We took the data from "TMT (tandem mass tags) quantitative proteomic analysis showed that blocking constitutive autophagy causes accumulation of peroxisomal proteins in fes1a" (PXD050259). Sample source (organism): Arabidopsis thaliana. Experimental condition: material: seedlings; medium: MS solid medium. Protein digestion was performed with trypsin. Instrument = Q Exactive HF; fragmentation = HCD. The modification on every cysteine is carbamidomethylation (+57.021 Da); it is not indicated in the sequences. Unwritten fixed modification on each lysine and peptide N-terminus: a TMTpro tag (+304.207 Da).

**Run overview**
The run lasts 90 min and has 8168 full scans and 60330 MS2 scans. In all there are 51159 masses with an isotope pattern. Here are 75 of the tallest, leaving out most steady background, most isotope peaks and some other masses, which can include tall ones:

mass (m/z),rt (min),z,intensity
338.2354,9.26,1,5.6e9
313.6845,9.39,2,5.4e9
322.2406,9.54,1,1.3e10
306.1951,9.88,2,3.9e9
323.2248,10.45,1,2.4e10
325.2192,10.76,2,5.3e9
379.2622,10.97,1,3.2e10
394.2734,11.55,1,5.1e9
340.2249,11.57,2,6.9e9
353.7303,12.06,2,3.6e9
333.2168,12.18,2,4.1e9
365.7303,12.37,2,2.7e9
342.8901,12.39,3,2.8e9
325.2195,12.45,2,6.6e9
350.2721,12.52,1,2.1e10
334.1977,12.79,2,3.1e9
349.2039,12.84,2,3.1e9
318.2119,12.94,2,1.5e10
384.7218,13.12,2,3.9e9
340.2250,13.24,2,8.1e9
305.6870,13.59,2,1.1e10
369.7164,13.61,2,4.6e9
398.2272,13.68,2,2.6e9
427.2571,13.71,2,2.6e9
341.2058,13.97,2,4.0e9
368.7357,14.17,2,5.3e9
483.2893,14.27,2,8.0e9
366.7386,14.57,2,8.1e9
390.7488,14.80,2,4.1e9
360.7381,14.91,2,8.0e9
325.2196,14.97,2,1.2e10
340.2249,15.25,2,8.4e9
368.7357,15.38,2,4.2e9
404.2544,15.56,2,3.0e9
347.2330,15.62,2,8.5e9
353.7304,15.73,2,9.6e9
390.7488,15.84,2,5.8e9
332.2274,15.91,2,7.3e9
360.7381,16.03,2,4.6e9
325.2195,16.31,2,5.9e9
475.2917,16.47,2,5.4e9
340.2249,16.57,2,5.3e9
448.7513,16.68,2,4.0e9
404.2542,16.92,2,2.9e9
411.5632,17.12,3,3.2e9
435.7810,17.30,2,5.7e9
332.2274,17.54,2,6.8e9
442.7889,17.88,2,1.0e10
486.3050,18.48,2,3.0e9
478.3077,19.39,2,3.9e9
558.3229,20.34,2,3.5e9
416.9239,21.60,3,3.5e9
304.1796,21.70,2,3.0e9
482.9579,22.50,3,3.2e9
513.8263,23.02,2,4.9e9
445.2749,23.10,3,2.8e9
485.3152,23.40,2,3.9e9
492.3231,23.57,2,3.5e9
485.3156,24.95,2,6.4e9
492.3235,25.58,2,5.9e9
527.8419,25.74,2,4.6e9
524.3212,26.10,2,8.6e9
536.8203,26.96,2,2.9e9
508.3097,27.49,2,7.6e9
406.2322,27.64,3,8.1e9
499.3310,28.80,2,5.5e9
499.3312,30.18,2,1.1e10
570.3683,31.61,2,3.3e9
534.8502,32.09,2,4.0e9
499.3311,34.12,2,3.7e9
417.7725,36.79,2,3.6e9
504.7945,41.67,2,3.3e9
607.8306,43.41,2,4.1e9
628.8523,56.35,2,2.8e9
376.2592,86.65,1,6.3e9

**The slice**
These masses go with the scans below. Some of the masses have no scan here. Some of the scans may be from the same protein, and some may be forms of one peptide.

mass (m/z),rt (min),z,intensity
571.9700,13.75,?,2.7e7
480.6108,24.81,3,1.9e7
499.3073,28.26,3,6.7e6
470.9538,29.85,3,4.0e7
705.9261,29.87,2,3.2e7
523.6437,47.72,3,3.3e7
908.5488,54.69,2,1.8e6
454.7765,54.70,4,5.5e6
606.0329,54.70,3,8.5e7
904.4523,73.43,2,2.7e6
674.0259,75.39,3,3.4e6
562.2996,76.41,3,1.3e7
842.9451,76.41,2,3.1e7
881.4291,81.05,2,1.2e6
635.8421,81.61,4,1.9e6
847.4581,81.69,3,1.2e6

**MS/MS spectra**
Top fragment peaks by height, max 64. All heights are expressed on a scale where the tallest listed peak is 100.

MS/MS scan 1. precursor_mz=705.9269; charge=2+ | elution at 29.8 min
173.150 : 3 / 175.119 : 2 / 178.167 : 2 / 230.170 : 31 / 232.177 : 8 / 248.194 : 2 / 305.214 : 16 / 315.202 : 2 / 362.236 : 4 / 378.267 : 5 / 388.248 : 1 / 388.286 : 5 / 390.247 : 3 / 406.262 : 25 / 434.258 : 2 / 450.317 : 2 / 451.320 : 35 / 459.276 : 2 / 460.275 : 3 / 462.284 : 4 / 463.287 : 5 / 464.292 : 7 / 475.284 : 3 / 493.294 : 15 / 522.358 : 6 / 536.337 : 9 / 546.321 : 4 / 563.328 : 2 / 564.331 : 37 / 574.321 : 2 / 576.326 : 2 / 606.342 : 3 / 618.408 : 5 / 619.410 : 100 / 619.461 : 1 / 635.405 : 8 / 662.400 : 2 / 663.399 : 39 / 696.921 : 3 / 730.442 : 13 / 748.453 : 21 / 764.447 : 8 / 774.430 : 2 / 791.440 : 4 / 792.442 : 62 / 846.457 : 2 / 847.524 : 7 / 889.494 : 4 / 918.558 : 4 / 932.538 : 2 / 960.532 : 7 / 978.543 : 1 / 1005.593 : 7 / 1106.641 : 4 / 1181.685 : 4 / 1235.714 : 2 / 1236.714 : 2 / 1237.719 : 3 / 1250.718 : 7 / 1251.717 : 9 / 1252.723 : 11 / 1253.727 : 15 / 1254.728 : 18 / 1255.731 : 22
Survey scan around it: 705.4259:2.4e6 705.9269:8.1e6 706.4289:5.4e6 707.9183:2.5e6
Peptide: TSAVEPAK
Conf.: very high
Source protein: Isoflavone reductase homolog P3 (At1g75280, P52577)
Interpreted peaks: 305.214 (cleaved tag); 378.267 (a1+); 406.262 (b1+); 451.320 (y1+); 475.284 (b2-H2O+); 493.294 (b2+); 522.358 (y2+); 536.337 (a3+); 546.321 (b3-H2O+); 564.331 (b3+); 619.410 (y3+); 635.405 (a4+); 663.399 (b4+); 696.921 (precursor-H2O++); 730.442 (y4-H2O+); 748.453 (y4+); 764.447 (a5+); 774.430 (b5-H2O+); 792.442 (b5+); 847.524 (y5+); 889.494 (b6+); 918.558 (y6+); 932.538 (a7+); 960.532 (b7+); 1005.593 (y7+)

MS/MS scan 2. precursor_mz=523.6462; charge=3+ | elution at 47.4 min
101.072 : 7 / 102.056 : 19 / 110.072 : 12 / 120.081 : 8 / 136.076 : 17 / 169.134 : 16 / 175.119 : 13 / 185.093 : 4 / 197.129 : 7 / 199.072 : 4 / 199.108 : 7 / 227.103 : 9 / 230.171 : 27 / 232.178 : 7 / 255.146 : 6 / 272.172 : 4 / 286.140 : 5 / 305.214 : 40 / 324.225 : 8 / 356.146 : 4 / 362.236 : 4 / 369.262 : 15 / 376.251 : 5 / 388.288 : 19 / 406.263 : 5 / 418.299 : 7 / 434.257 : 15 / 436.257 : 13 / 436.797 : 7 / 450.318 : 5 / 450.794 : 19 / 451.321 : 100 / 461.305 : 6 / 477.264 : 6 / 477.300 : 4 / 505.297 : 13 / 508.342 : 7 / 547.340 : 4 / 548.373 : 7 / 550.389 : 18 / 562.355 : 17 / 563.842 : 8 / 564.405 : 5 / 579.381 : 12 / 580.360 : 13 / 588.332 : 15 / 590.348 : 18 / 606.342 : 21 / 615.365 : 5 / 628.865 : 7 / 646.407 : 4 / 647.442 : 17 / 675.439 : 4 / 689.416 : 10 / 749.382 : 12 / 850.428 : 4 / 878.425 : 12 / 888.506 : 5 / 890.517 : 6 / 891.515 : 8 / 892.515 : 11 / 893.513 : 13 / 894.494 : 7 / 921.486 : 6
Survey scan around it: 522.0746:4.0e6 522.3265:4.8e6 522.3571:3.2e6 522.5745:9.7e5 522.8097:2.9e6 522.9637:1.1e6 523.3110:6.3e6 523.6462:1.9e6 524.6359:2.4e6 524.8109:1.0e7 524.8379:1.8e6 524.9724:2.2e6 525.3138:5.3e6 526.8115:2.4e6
Peptide: EATLSDPVK picked at isotope +1
Conf.: very high
Source protein: Isoflavone reductase homolog P3 (At1g75280, P52577)
Interpreted peaks: 102.056 (imm E); 305.214 (cleaved tag); 324.225 (y3++); 406.263 (a1+); 434.257 (b1+); 451.321 (y1+); 477.300 (a2+); 505.297 (b2+); 550.389 (y2+); 588.332 (b3-H2O+); 606.342 (b3+); 647.442 (y3+); 921.486 (b6+)

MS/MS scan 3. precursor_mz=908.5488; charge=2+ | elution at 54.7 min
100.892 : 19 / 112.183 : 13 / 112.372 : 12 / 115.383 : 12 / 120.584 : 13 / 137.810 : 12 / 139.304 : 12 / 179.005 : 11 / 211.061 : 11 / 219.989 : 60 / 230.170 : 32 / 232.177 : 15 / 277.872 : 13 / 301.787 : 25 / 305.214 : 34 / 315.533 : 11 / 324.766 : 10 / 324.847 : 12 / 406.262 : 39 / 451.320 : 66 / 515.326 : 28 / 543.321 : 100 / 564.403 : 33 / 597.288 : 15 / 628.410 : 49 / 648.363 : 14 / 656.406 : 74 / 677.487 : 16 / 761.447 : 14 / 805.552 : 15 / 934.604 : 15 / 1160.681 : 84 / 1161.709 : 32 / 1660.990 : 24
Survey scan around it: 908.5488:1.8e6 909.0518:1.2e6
Peptide: THLPEEQLLK
Conf.: very high
Source protein: Isoflavone reductase homolog P3 (At1g75280, P52577)
Interpreted peaks: 305.214 (cleaved tag); 406.262 (b1+); 451.320 (y1+); 515.326 (a2+); 543.321 (b2+); 564.403 (y2+); 597.288 (internal PEEQL); 628.410 (a3+); 656.406 (b3+); 677.487 (y3+); 805.552 (y4+); 1160.681 (y7+)

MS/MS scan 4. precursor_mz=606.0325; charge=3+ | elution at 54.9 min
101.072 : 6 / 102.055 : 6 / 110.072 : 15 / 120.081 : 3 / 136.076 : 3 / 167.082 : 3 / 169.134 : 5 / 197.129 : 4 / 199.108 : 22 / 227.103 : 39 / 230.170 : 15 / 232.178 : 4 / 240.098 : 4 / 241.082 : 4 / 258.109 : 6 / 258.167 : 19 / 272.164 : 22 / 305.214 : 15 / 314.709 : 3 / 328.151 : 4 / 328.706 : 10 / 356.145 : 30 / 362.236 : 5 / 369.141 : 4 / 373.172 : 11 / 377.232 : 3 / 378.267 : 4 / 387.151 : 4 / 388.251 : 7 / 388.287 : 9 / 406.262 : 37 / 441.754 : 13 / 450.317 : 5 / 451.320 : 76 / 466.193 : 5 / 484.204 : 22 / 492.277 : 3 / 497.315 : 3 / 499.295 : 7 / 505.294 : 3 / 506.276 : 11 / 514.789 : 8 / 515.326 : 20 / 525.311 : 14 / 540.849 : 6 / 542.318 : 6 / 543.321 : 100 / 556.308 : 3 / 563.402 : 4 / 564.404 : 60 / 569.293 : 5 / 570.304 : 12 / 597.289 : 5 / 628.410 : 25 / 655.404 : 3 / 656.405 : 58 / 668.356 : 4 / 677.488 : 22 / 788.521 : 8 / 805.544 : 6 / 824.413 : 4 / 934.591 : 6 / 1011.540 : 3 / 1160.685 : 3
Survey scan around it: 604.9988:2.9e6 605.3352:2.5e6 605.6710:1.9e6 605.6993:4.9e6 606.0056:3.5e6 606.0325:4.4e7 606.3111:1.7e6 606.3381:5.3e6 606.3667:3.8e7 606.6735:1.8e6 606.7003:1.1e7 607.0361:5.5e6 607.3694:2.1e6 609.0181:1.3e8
Same neutral mass as scan 3, at another charge and at about the same time. The peaks in common include that scan's b1+, b2+, b3+, y1+, y2+, y3+, y4+ and y7+.
Peptide: THLPEEQLLK
Conf.: very high
Source protein: Isoflavone reductase homolog P3 (At1g75280, P52577)
Interpreted peaks: 101.072 (imm Q); 102.055 (imm E); 110.072 (imm H); 199.108 (internal PE-CO); 227.103 (internal PE); 240.098 (internal EQ-H2O); 258.109 (internal EQ); 272.164 (b2++); 305.214 (cleaved tag); 328.706 (b3++); 356.145 (internal PEE); 369.141 (internal EEQ-H2O); 377.232 (b4++); 378.267 (a1+); 387.151 (internal EEQ); 406.262 (b1+); 441.754 (b5++); 451.320 (y1+); 484.204 (internal PEEQ); 506.276 (b6++); 515.326 (a2+); 525.311 (b2-H2O+); 543.321 (b2+); 564.404 (y2+); 570.304 (b7++); 597.289 (internal PEEQL); 628.410 (a3+); 656.405 (b3+); 677.488 (y3+); 788.521 (y4-NH3+); 805.544 (y4+); 934.591 (y5+); 1011.540 (b6+); 1160.685 (y7+)

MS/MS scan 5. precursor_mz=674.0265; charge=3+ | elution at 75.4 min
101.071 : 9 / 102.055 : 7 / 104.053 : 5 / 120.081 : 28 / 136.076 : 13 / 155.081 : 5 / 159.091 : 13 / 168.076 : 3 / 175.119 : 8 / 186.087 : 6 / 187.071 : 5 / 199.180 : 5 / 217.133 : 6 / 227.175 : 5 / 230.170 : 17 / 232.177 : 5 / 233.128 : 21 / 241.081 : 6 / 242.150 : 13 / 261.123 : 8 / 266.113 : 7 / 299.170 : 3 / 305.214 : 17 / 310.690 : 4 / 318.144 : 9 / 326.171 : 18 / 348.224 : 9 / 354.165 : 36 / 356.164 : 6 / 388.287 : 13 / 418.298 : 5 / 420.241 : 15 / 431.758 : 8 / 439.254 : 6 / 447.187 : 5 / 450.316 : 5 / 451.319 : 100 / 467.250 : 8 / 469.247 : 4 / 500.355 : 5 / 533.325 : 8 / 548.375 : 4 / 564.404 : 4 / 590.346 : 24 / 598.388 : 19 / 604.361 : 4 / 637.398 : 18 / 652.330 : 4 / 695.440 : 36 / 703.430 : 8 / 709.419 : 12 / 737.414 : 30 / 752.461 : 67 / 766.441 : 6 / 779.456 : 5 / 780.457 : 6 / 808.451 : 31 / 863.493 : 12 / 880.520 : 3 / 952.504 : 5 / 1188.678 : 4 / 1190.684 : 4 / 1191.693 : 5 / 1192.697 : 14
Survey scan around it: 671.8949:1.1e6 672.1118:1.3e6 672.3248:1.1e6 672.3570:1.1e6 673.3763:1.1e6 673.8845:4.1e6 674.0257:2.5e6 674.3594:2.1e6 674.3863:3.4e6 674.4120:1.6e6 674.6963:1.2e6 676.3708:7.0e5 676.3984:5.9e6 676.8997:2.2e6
Peptide: DIGFAPYGEEWK
Conf.: very high
Source protein: Cytochrome P450 71B7 (CYP71B7, Q96514) (or a close relative)
Interpreted peaks: 102.055 (imm E); 120.081 (imm F); 136.076 (imm Y); 159.091 (imm W); 305.214 (cleaved tag); 310.690 (y2-NH3++); 318.144 (internal PYG); 420.241 (b1+); 447.187 (internal PYGE); 451.319 (y1+); 533.325 (b2+); 590.346 (b3+); 637.398 (y2+); 709.419 (a4+); 737.414 (b4+); 766.441 (y3+); 780.457 (a5+); 808.451 (b5+); 952.504 (y5+)

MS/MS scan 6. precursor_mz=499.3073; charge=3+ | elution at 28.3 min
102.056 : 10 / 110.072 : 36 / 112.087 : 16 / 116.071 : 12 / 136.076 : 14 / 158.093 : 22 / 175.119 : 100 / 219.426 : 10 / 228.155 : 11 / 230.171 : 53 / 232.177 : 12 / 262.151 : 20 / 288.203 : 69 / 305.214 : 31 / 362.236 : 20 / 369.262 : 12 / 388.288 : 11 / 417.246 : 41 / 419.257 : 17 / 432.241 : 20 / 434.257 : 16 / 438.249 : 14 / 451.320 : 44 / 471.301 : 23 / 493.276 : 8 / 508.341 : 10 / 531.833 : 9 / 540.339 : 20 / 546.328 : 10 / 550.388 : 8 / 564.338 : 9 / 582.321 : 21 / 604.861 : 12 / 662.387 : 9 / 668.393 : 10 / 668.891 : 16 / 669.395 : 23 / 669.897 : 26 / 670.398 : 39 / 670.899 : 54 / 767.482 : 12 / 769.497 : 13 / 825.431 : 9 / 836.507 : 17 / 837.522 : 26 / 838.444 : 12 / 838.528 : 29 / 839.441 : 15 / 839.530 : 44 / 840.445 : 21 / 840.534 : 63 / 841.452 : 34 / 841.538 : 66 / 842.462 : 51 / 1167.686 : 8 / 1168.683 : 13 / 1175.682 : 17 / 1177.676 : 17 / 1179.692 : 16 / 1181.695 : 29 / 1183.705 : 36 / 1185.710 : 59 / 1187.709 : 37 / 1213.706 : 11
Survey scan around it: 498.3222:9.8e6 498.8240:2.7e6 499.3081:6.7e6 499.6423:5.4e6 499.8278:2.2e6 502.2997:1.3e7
Peptide: KVQDEIR
Conf.: high
Source protein: Cytochrome P450 71B7 (CYP71B7, Q96514) (or a close relative)
Interpreted peaks: 102.056 (imm E); 112.087 (imm R-NH3); 158.093 (y1-NH3+); 175.119 (y1+); 288.203 (y2+); 305.214 (cleaved tag); 369.262 (b1++); 417.246 (y3+); 540.339 (b4++); 604.861 (b5++)

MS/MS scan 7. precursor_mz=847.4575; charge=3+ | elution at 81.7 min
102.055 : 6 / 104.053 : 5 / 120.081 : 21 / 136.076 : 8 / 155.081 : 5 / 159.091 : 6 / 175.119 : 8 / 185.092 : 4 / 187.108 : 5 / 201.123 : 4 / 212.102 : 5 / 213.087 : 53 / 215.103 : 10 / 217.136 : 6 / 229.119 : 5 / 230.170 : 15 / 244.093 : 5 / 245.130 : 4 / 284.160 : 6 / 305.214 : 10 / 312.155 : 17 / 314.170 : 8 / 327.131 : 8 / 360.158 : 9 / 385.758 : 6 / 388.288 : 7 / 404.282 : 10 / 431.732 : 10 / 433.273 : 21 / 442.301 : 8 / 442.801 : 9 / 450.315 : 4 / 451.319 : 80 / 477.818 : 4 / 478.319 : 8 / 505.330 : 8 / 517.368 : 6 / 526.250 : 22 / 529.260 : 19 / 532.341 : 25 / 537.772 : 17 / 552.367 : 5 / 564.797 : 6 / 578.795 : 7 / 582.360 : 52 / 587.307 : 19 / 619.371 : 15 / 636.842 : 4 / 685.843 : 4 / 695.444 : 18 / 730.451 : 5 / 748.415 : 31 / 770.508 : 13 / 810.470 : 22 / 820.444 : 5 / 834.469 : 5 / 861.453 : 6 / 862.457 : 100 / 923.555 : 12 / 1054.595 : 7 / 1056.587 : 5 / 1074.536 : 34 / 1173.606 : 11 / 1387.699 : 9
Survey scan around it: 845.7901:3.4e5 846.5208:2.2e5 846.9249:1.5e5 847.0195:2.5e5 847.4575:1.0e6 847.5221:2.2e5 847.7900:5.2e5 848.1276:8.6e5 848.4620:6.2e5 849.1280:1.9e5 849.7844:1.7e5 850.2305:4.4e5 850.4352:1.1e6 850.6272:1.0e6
Peptide: QVSENPDVVDVMLDLMK
Conf.: very high
Source protein: Cytochrome P450 71B7 (CYP71B7, Q96514)
Interpreted peaks: 102.055 (imm E); 104.053 (imm M); 185.092 (internal PD-CO); 187.108 (internal VS); 201.123 (internal LD-CO); 212.102 (internal NP); 213.087 (internal PD); 215.103 (internal DV); 217.136 (internal ML-CO); 229.119 (internal LD); 244.093 (internal EN); 245.130 (internal ML); 305.214 (cleaved tag); 312.155 (internal PDV); 314.170 (internal DVV); 327.131 (internal NPD); 360.158 (internal MLD); 433.273 (b1+); 451.319 (y1+); 526.250 (internal PDVVD); 532.341 (b2+); 582.360 (y2+); 619.371 (b3+); 695.444 (y3+); 748.415 (b4+); 810.470 (y4+); 834.469 (a5+); 862.457 (b5+); 923.555 (y5+); 1054.595 (y6+); 1074.536 (b7+); 1173.606 (b8+); 1387.699 (b10+)

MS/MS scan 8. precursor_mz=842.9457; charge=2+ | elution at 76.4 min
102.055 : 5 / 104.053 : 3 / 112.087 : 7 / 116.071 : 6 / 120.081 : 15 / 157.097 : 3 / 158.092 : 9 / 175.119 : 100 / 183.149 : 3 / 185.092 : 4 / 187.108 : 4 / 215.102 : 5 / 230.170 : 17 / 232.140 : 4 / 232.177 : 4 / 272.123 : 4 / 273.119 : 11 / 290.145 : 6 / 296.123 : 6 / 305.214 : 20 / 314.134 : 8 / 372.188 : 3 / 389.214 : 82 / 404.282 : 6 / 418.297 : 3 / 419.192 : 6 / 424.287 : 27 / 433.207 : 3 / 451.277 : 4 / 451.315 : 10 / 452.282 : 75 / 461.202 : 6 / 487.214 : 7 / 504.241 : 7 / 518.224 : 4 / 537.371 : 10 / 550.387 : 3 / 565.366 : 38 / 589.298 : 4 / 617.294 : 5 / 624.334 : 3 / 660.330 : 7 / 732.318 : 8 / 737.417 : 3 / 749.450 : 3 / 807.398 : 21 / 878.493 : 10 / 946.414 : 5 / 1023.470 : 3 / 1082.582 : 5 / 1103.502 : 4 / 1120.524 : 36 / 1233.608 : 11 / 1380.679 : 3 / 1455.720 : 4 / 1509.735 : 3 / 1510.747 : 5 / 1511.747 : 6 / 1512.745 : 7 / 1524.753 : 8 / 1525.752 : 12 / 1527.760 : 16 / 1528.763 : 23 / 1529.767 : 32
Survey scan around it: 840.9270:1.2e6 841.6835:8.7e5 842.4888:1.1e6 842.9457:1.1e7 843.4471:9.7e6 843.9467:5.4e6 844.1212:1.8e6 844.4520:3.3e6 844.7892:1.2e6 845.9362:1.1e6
Peptide: FLPSEFGVDVDR
Conf.: very high
Source protein: Isoflavone reductase homolog P3 (At1g75280, P52577)
Interpreted peaks: 102.055 (imm E); 112.087 (imm R-NH3); 120.081 (imm F); 157.097 (internal GV); 158.092 (y1-NH3+); 175.119 (y1+); 185.092 (internal PS); 187.108 (internal VD-CO); 215.102 (internal VD); 272.123 (internal GVD); 273.119 (y2-NH3+); 290.145 (y2+); 296.123 (internal PSE-H2O); 305.214 (cleaved tag); 314.134 (internal PSE); 372.188 (y3-NH3+); 389.214 (y3+); 419.192 (internal FGVD); 424.287 (a1+); 433.207 (internal EFGV); 452.282 (b1+); 461.202 (internal PSEF); 487.214 (y4-NH3+); 504.241 (y4+); 518.224 (internal PSEFG); 537.371 (a2+); 565.366 (b2+); 617.294 (internal PSEFGV); 660.330 (y6+); 749.450 (b4+); 807.398 (y7+); 878.493 (b5+); 1023.470 (y9+); 1082.582 (b7+); 1103.502 (y10-NH3+); 1120.524 (y10+); 1233.608 (y11+)

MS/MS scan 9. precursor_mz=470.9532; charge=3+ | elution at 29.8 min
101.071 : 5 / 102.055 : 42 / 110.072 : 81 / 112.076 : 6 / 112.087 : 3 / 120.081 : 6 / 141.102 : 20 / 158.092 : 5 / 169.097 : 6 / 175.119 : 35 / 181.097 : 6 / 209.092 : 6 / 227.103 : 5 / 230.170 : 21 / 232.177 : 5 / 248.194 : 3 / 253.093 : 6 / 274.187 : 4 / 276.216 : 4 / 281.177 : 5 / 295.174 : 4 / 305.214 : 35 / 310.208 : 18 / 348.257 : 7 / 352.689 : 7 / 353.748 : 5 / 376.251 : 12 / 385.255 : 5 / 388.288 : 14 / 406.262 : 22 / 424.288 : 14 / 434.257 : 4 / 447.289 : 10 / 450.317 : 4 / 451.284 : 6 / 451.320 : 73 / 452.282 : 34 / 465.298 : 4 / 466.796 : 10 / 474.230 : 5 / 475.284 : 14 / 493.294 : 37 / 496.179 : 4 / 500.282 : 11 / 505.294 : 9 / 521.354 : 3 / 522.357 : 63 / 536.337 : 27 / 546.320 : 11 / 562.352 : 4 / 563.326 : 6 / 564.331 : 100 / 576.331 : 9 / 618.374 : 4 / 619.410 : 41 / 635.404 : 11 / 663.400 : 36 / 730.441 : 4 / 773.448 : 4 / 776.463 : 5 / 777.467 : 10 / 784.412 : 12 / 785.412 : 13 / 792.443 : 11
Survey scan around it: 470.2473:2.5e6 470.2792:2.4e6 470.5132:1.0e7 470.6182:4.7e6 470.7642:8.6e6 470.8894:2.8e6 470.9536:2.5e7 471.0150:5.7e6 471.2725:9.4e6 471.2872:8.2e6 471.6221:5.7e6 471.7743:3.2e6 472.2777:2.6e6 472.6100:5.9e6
The same neutral mass as scan 1, in a different charge state and at about the same time. The peaks in common include that scan's b1+, b2+, b3+, b4+, b5+, y1+, y2+ and y3+.
Peptide: TSAVEPAK
Conf.: very high
Source protein: Isoflavone reductase homolog P3 (At1g75280, P52577)
Interpreted peaks: 102.055 (imm E); 141.102 (internal PA-CO); 169.097 (internal PA); 209.092 (internal EP-H2O); 227.103 (internal EP); 305.214 (cleaved tag); 310.208 (y3++); 406.262 (b1+); 451.320 (y1+); 465.298 (a2+); 475.284 (b2-H2O+); 493.294 (b2+); 522.357 (y2+); 536.337 (a3+); 546.320 (b3-H2O+); 564.331 (b3+); 619.410 (y3+); 635.404 (a4+); 663.400 (b4+); 730.441 (y4-H2O+); 792.443 (b5+)

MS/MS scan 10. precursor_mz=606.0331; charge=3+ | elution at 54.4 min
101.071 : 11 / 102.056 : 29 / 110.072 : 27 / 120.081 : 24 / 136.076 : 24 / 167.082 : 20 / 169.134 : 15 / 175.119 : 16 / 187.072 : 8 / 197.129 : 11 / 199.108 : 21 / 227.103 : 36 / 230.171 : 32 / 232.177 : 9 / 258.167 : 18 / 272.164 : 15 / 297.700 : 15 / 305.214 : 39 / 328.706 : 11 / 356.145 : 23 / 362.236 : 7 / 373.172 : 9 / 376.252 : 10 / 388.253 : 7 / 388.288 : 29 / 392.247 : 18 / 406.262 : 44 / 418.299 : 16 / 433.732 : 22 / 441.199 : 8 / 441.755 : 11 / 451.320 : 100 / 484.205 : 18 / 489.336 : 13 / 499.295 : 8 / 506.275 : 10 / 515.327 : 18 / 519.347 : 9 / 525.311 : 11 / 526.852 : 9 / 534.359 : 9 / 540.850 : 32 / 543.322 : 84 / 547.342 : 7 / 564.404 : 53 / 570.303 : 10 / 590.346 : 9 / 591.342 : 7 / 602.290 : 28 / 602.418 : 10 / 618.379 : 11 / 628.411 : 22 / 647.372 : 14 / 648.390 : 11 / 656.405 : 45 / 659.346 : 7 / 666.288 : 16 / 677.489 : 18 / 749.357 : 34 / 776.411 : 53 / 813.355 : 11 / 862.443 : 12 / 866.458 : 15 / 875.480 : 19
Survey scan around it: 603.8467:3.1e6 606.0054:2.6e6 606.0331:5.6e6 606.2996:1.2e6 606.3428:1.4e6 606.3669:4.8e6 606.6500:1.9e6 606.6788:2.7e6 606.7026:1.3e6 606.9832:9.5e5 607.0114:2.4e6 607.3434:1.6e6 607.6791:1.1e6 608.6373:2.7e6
The same precursor as scan 4. The peaks in common include scan 4's b3+, b3++, b5++, b6++, b7++, y1+, y2+ and y3+.
Peptide: THLPEEQLLK
Conf.: very high
Source protein: Isoflavone reductase homolog P3 (At1g75280, P52577)
Interpreted peaks: 101.071 (imm Q); 102.056 (imm E); 110.072 (imm H); 272.164 (b2++); 305.214 (cleaved tag); 328.706 (b3++); 356.145 (internal PEE); 406.262 (b1+); 441.755 (b5++); 451.320 (y1+); 484.205 (internal PEEQ); 506.275 (b6++); 515.327 (a2+); 525.311 (b2-H2O+); 543.322 (b2+); 564.404 (y2+); 570.303 (b7++); 628.411 (a3+); 656.405 (b3+); 677.489 (y3+)

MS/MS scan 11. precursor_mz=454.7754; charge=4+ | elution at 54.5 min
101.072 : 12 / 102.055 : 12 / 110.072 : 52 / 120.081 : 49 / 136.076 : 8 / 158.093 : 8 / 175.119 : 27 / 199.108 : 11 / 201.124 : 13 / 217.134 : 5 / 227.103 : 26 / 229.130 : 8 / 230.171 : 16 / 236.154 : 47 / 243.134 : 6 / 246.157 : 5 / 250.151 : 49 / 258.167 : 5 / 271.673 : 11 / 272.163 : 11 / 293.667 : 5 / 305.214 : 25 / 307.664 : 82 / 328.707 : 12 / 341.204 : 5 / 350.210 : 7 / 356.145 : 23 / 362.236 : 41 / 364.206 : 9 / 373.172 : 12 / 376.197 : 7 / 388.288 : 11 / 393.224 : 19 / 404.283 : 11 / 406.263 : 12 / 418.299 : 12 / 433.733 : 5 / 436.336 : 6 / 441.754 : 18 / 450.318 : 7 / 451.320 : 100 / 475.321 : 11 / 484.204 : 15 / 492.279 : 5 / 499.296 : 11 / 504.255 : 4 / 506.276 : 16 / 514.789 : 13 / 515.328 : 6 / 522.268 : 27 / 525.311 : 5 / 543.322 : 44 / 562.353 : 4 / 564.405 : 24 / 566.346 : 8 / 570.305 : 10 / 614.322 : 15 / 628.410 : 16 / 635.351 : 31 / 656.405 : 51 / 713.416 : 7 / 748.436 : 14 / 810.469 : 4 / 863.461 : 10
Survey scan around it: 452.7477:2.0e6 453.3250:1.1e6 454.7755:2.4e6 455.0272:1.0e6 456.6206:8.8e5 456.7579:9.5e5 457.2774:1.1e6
The same neutral mass as scan 4, at another charge and at about the same time. Shared peaks include that scan's b2++, b3+, b3++, b5++, b6++, b7++, y1+ and y2+.
Peptide: THLPEEQLLK
Conf.: very high
Source protein: Isoflavone reductase homolog P3 (At1g75280, P52577)
Interpreted peaks: 101.072 (imm Q); 102.055 (imm E); 110.072 (imm H); 272.163 (b2++); 305.214 (cleaved tag); 328.707 (b3++); 356.145 (internal PEE); 406.263 (b1+); 441.754 (b5++); 451.320 (y1+); 484.204 (internal PEEQ); 506.276 (b6++); 515.328 (a2+); 525.311 (b2-H2O+); 543.322 (b2+); 564.405 (y2+); 570.305 (b7++); 628.410 (a3+); 656.405 (b3+)
Further peaks fit a co-eluting peptide: GHDLLEFAR, charge 3, m/z 454.59; its peaks: 175.119 (y1+); 246.157 (y2+); 393.224 (y3+); 499.296 (b2+); 522.268 (y4+); 614.322 (b3+); 635.351 (y5+); 748.436 (y6+); 863.461 (y7+)

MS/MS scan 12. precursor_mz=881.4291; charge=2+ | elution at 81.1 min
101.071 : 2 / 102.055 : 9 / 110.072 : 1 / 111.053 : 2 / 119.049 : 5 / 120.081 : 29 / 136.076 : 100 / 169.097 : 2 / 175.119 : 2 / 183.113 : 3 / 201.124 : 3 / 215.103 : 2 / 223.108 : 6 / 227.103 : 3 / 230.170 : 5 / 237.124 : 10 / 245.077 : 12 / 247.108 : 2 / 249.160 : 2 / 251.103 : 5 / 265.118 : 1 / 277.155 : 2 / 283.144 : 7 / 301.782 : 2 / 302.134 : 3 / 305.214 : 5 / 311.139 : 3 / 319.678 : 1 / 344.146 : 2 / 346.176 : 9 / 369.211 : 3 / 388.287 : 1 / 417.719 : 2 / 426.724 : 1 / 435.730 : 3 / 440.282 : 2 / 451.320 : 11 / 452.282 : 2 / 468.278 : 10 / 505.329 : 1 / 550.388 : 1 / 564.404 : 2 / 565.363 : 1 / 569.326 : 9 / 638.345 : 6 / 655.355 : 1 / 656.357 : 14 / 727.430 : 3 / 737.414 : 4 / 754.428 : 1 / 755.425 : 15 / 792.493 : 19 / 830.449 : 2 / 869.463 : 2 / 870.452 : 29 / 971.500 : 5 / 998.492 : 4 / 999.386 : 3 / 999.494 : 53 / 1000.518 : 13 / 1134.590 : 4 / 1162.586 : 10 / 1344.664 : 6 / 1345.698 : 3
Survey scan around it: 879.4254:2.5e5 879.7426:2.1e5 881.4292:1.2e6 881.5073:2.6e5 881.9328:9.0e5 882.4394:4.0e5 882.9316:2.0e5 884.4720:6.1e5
Peptide: YTSVDEYLSYFA
Conf.: high
Source protein: Isoflavone reductase homolog P3 (At1g75280, P52577)
Interpreted peaks: 102.055 (imm E); 120.081 (imm F); 136.076 (imm Y); 183.113 (internal LS-H2O); 201.124 (internal LS); 215.103 (internal VD); 223.108 (internal SY-CO); 237.124 (y2+); 245.077 (internal DE); 249.160 (internal YL-CO); 251.103 (internal SY); 277.155 (internal YL); 283.144 (internal YF-CO); 302.134 (internal SVD); 305.214 (cleaved tag); 311.139 (internal YF); 344.146 (internal VDE); 440.282 (a1+); 468.278 (b1+); 569.326 (b2+); 638.345 (b3-H2O+); 656.357 (b3+); 727.430 (a4+); 737.414 (b4-H2O+); 755.425 (b4+); 870.452 (b5+); 971.500 (a6+); 999.494 (b6+); 1344.664 (b9-H2O+)

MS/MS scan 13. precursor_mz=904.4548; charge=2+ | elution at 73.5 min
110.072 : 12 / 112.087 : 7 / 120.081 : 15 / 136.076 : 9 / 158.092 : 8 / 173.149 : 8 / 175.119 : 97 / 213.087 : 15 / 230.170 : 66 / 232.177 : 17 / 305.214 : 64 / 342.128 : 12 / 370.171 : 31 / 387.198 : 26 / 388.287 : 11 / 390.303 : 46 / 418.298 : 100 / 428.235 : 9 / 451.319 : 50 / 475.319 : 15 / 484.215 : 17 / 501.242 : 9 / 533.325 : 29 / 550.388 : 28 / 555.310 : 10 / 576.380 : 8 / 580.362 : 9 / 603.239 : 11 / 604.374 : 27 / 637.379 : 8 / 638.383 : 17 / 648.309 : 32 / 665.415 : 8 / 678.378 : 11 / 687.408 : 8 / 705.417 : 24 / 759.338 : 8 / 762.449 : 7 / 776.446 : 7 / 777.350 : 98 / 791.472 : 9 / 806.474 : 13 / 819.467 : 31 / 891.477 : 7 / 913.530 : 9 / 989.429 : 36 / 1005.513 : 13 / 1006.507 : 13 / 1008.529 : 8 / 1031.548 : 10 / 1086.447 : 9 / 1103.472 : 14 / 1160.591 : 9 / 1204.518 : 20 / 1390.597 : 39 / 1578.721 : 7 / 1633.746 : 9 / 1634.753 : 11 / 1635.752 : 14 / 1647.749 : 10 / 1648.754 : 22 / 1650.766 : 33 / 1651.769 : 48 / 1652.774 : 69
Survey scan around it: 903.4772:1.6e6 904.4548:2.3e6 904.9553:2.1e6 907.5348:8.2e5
Peptide: LWTNPDEFNPDR
Conf.: very high
Source protein: Cytochrome P450 71B7 (CYP71B7, Q96514) (or a close relative)
Interpreted peaks: 112.087 (imm R-NH3); 120.081 (imm F); 158.092 (y1-NH3+); 175.119 (y1+); 213.087 (internal PD); 305.214 (cleaved tag); 342.128 (internal PDE); 370.171 (y3-NH3+); 387.198 (y3+); 390.303 (a1+); 418.298 (b1+); 484.215 (y4-NH3+); 501.242 (y4+); 576.380 (a2+); 603.239 (internal PDEFN); 604.374 (b2+); 648.309 (y5+); 687.408 (b3-H2O+); 705.417 (b3+); 759.338 (y6-H2O+); 777.350 (y6+); 791.472 (a4+); 819.467 (b4+); 989.429 (y8+); 1031.548 (b6+); 1086.447 (y9-NH3+); 1103.472 (y9+); 1160.591 (b7+); 1204.518 (y10+); 1390.597 (y11+)

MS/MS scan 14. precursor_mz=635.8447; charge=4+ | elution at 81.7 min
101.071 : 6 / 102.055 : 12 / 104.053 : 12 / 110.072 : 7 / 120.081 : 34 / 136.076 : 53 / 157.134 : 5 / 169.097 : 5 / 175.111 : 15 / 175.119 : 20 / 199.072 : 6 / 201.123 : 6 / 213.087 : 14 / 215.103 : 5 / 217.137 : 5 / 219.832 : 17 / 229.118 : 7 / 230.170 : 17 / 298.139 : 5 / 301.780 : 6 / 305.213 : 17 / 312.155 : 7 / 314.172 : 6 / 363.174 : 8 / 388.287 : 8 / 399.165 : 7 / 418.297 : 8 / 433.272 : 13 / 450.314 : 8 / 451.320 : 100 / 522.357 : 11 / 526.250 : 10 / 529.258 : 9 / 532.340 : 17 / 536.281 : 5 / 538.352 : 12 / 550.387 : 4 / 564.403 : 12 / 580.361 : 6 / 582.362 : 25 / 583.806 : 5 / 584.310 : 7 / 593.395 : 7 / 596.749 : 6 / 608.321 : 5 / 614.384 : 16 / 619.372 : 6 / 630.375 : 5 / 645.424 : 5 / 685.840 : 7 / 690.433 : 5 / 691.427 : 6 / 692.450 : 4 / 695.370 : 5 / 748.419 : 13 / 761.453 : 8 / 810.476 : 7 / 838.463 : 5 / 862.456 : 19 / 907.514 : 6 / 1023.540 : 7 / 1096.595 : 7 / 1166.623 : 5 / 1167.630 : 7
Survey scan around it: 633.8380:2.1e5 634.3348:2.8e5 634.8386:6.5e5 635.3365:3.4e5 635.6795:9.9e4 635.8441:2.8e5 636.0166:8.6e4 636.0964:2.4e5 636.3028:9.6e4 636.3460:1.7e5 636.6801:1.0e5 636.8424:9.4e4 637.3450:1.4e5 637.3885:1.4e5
Same neutral mass as scan 7, in a different charge state and at about the same time. The peaks in common include that scan's b1+, b2+, b3+, b4+, b5+, y1+, y2+ and y4+.
Peptide: QVSENPDVVDVMLDLMK
Conf.: very high
Source protein: Cytochrome P450 71B7 (CYP71B7, Q96514)
Interpreted peaks: 101.071 (imm Q); 102.055 (imm E); 104.053 (imm M); 305.213 (cleaved tag); 312.155 (internal PDV); 314.172 (internal DVV); 433.272 (b1+); 451.320 (y1+); 526.250 (internal PDVVD); 532.340 (b2+); 582.362 (y2+); 619.372 (b3+); 748.419 (b4+); 810.476 (y4+); 862.456 (b5+)

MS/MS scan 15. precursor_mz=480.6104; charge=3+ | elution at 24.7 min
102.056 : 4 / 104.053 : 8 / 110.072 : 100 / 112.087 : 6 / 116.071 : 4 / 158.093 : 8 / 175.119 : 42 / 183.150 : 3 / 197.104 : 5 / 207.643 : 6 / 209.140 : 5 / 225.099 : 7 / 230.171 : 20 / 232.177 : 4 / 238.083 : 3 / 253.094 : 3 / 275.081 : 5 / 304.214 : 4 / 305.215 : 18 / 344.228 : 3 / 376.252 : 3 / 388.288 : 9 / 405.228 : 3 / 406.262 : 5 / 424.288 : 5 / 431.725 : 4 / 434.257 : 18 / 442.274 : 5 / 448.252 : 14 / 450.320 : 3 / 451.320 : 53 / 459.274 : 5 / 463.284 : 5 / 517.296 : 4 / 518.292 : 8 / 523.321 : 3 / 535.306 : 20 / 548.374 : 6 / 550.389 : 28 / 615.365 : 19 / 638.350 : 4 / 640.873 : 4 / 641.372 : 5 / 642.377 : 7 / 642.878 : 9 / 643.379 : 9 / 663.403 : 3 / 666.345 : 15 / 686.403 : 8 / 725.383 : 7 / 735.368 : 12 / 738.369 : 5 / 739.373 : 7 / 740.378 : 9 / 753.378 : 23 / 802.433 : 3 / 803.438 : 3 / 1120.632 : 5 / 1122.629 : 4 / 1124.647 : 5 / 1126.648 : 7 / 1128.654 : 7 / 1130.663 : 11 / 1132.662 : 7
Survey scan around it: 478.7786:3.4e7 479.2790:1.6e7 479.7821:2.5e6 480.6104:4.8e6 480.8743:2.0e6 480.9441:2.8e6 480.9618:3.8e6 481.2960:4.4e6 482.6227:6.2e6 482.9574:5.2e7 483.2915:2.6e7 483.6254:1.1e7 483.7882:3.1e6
Peptide: ETMSHVK
Conf.: very high
Source protein: Cytochrome P450 71B7 (CYP71B7, Q96514)
Interpreted peaks: 102.056 (imm E); 104.053 (imm M); 110.072 (imm H); 197.104 (internal SH-CO); 225.099 (internal SH); 305.215 (cleaved tag); 344.228 (y3++); 406.262 (a1+); 434.257 (b1+); 451.320 (y1+); 517.296 (b2-H2O+); 535.306 (b2+); 550.389 (y2+); 638.350 (a3+); 666.345 (b3+); 725.383 (a4+); 735.368 (b4-H2O+); 753.378 (b4+)

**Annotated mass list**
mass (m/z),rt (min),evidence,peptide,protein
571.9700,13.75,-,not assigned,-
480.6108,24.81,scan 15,ETMSHVK,CYP71B7
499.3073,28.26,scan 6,KVQDEIR,CYP71B7 (or a close relative)
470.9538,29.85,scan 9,TSAVEPAK,At1g75280
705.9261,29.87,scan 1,TSAVEPAK,At1g75280
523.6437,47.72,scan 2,EATLSDPVK picked at isotope +1,At1g75280
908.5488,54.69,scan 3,THLPEEQLLK,At1g75280
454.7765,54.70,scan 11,THLPEEQLLK,At1g75280
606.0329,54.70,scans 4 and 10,THLPEEQLLK,At1g75280
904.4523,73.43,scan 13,LWTNPDEFNPDR,CYP71B7 (or a close relative)
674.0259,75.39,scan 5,DIGFAPYGEEWK,CYP71B7 (or a close relative)
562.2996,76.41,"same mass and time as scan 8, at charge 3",FLPSEFGVDVDR,At1g75280
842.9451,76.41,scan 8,FLPSEFGVDVDR,At1g75280
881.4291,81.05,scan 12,YTSVDEYLSYFA,At1g75280
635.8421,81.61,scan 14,QVSENPDVVDVMLDLMK,CYP71B7
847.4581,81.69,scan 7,QVSENPDVVDVMLDLMK,CYP71B7

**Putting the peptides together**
- Scans 1, 2, 3, 4, 8, 9, 10, 11 and 12: 5 peptides of Isoflavone reductase homolog P3 (At1g75280, P52577). These scans cover residues 38-46, 109-128, 244-253 and 299-310 of its 310 residues.
- Scans 5, 6, 7, 13, 14 and 15: 5 peptides of Cytochrome P450 71B7 (CYP71B7, Q96514). These scans cover residues 114-125, 264-280, 331-337, 379-385 and 410-421 of its 504 residues. 3 of the peptides could also come from a close relative.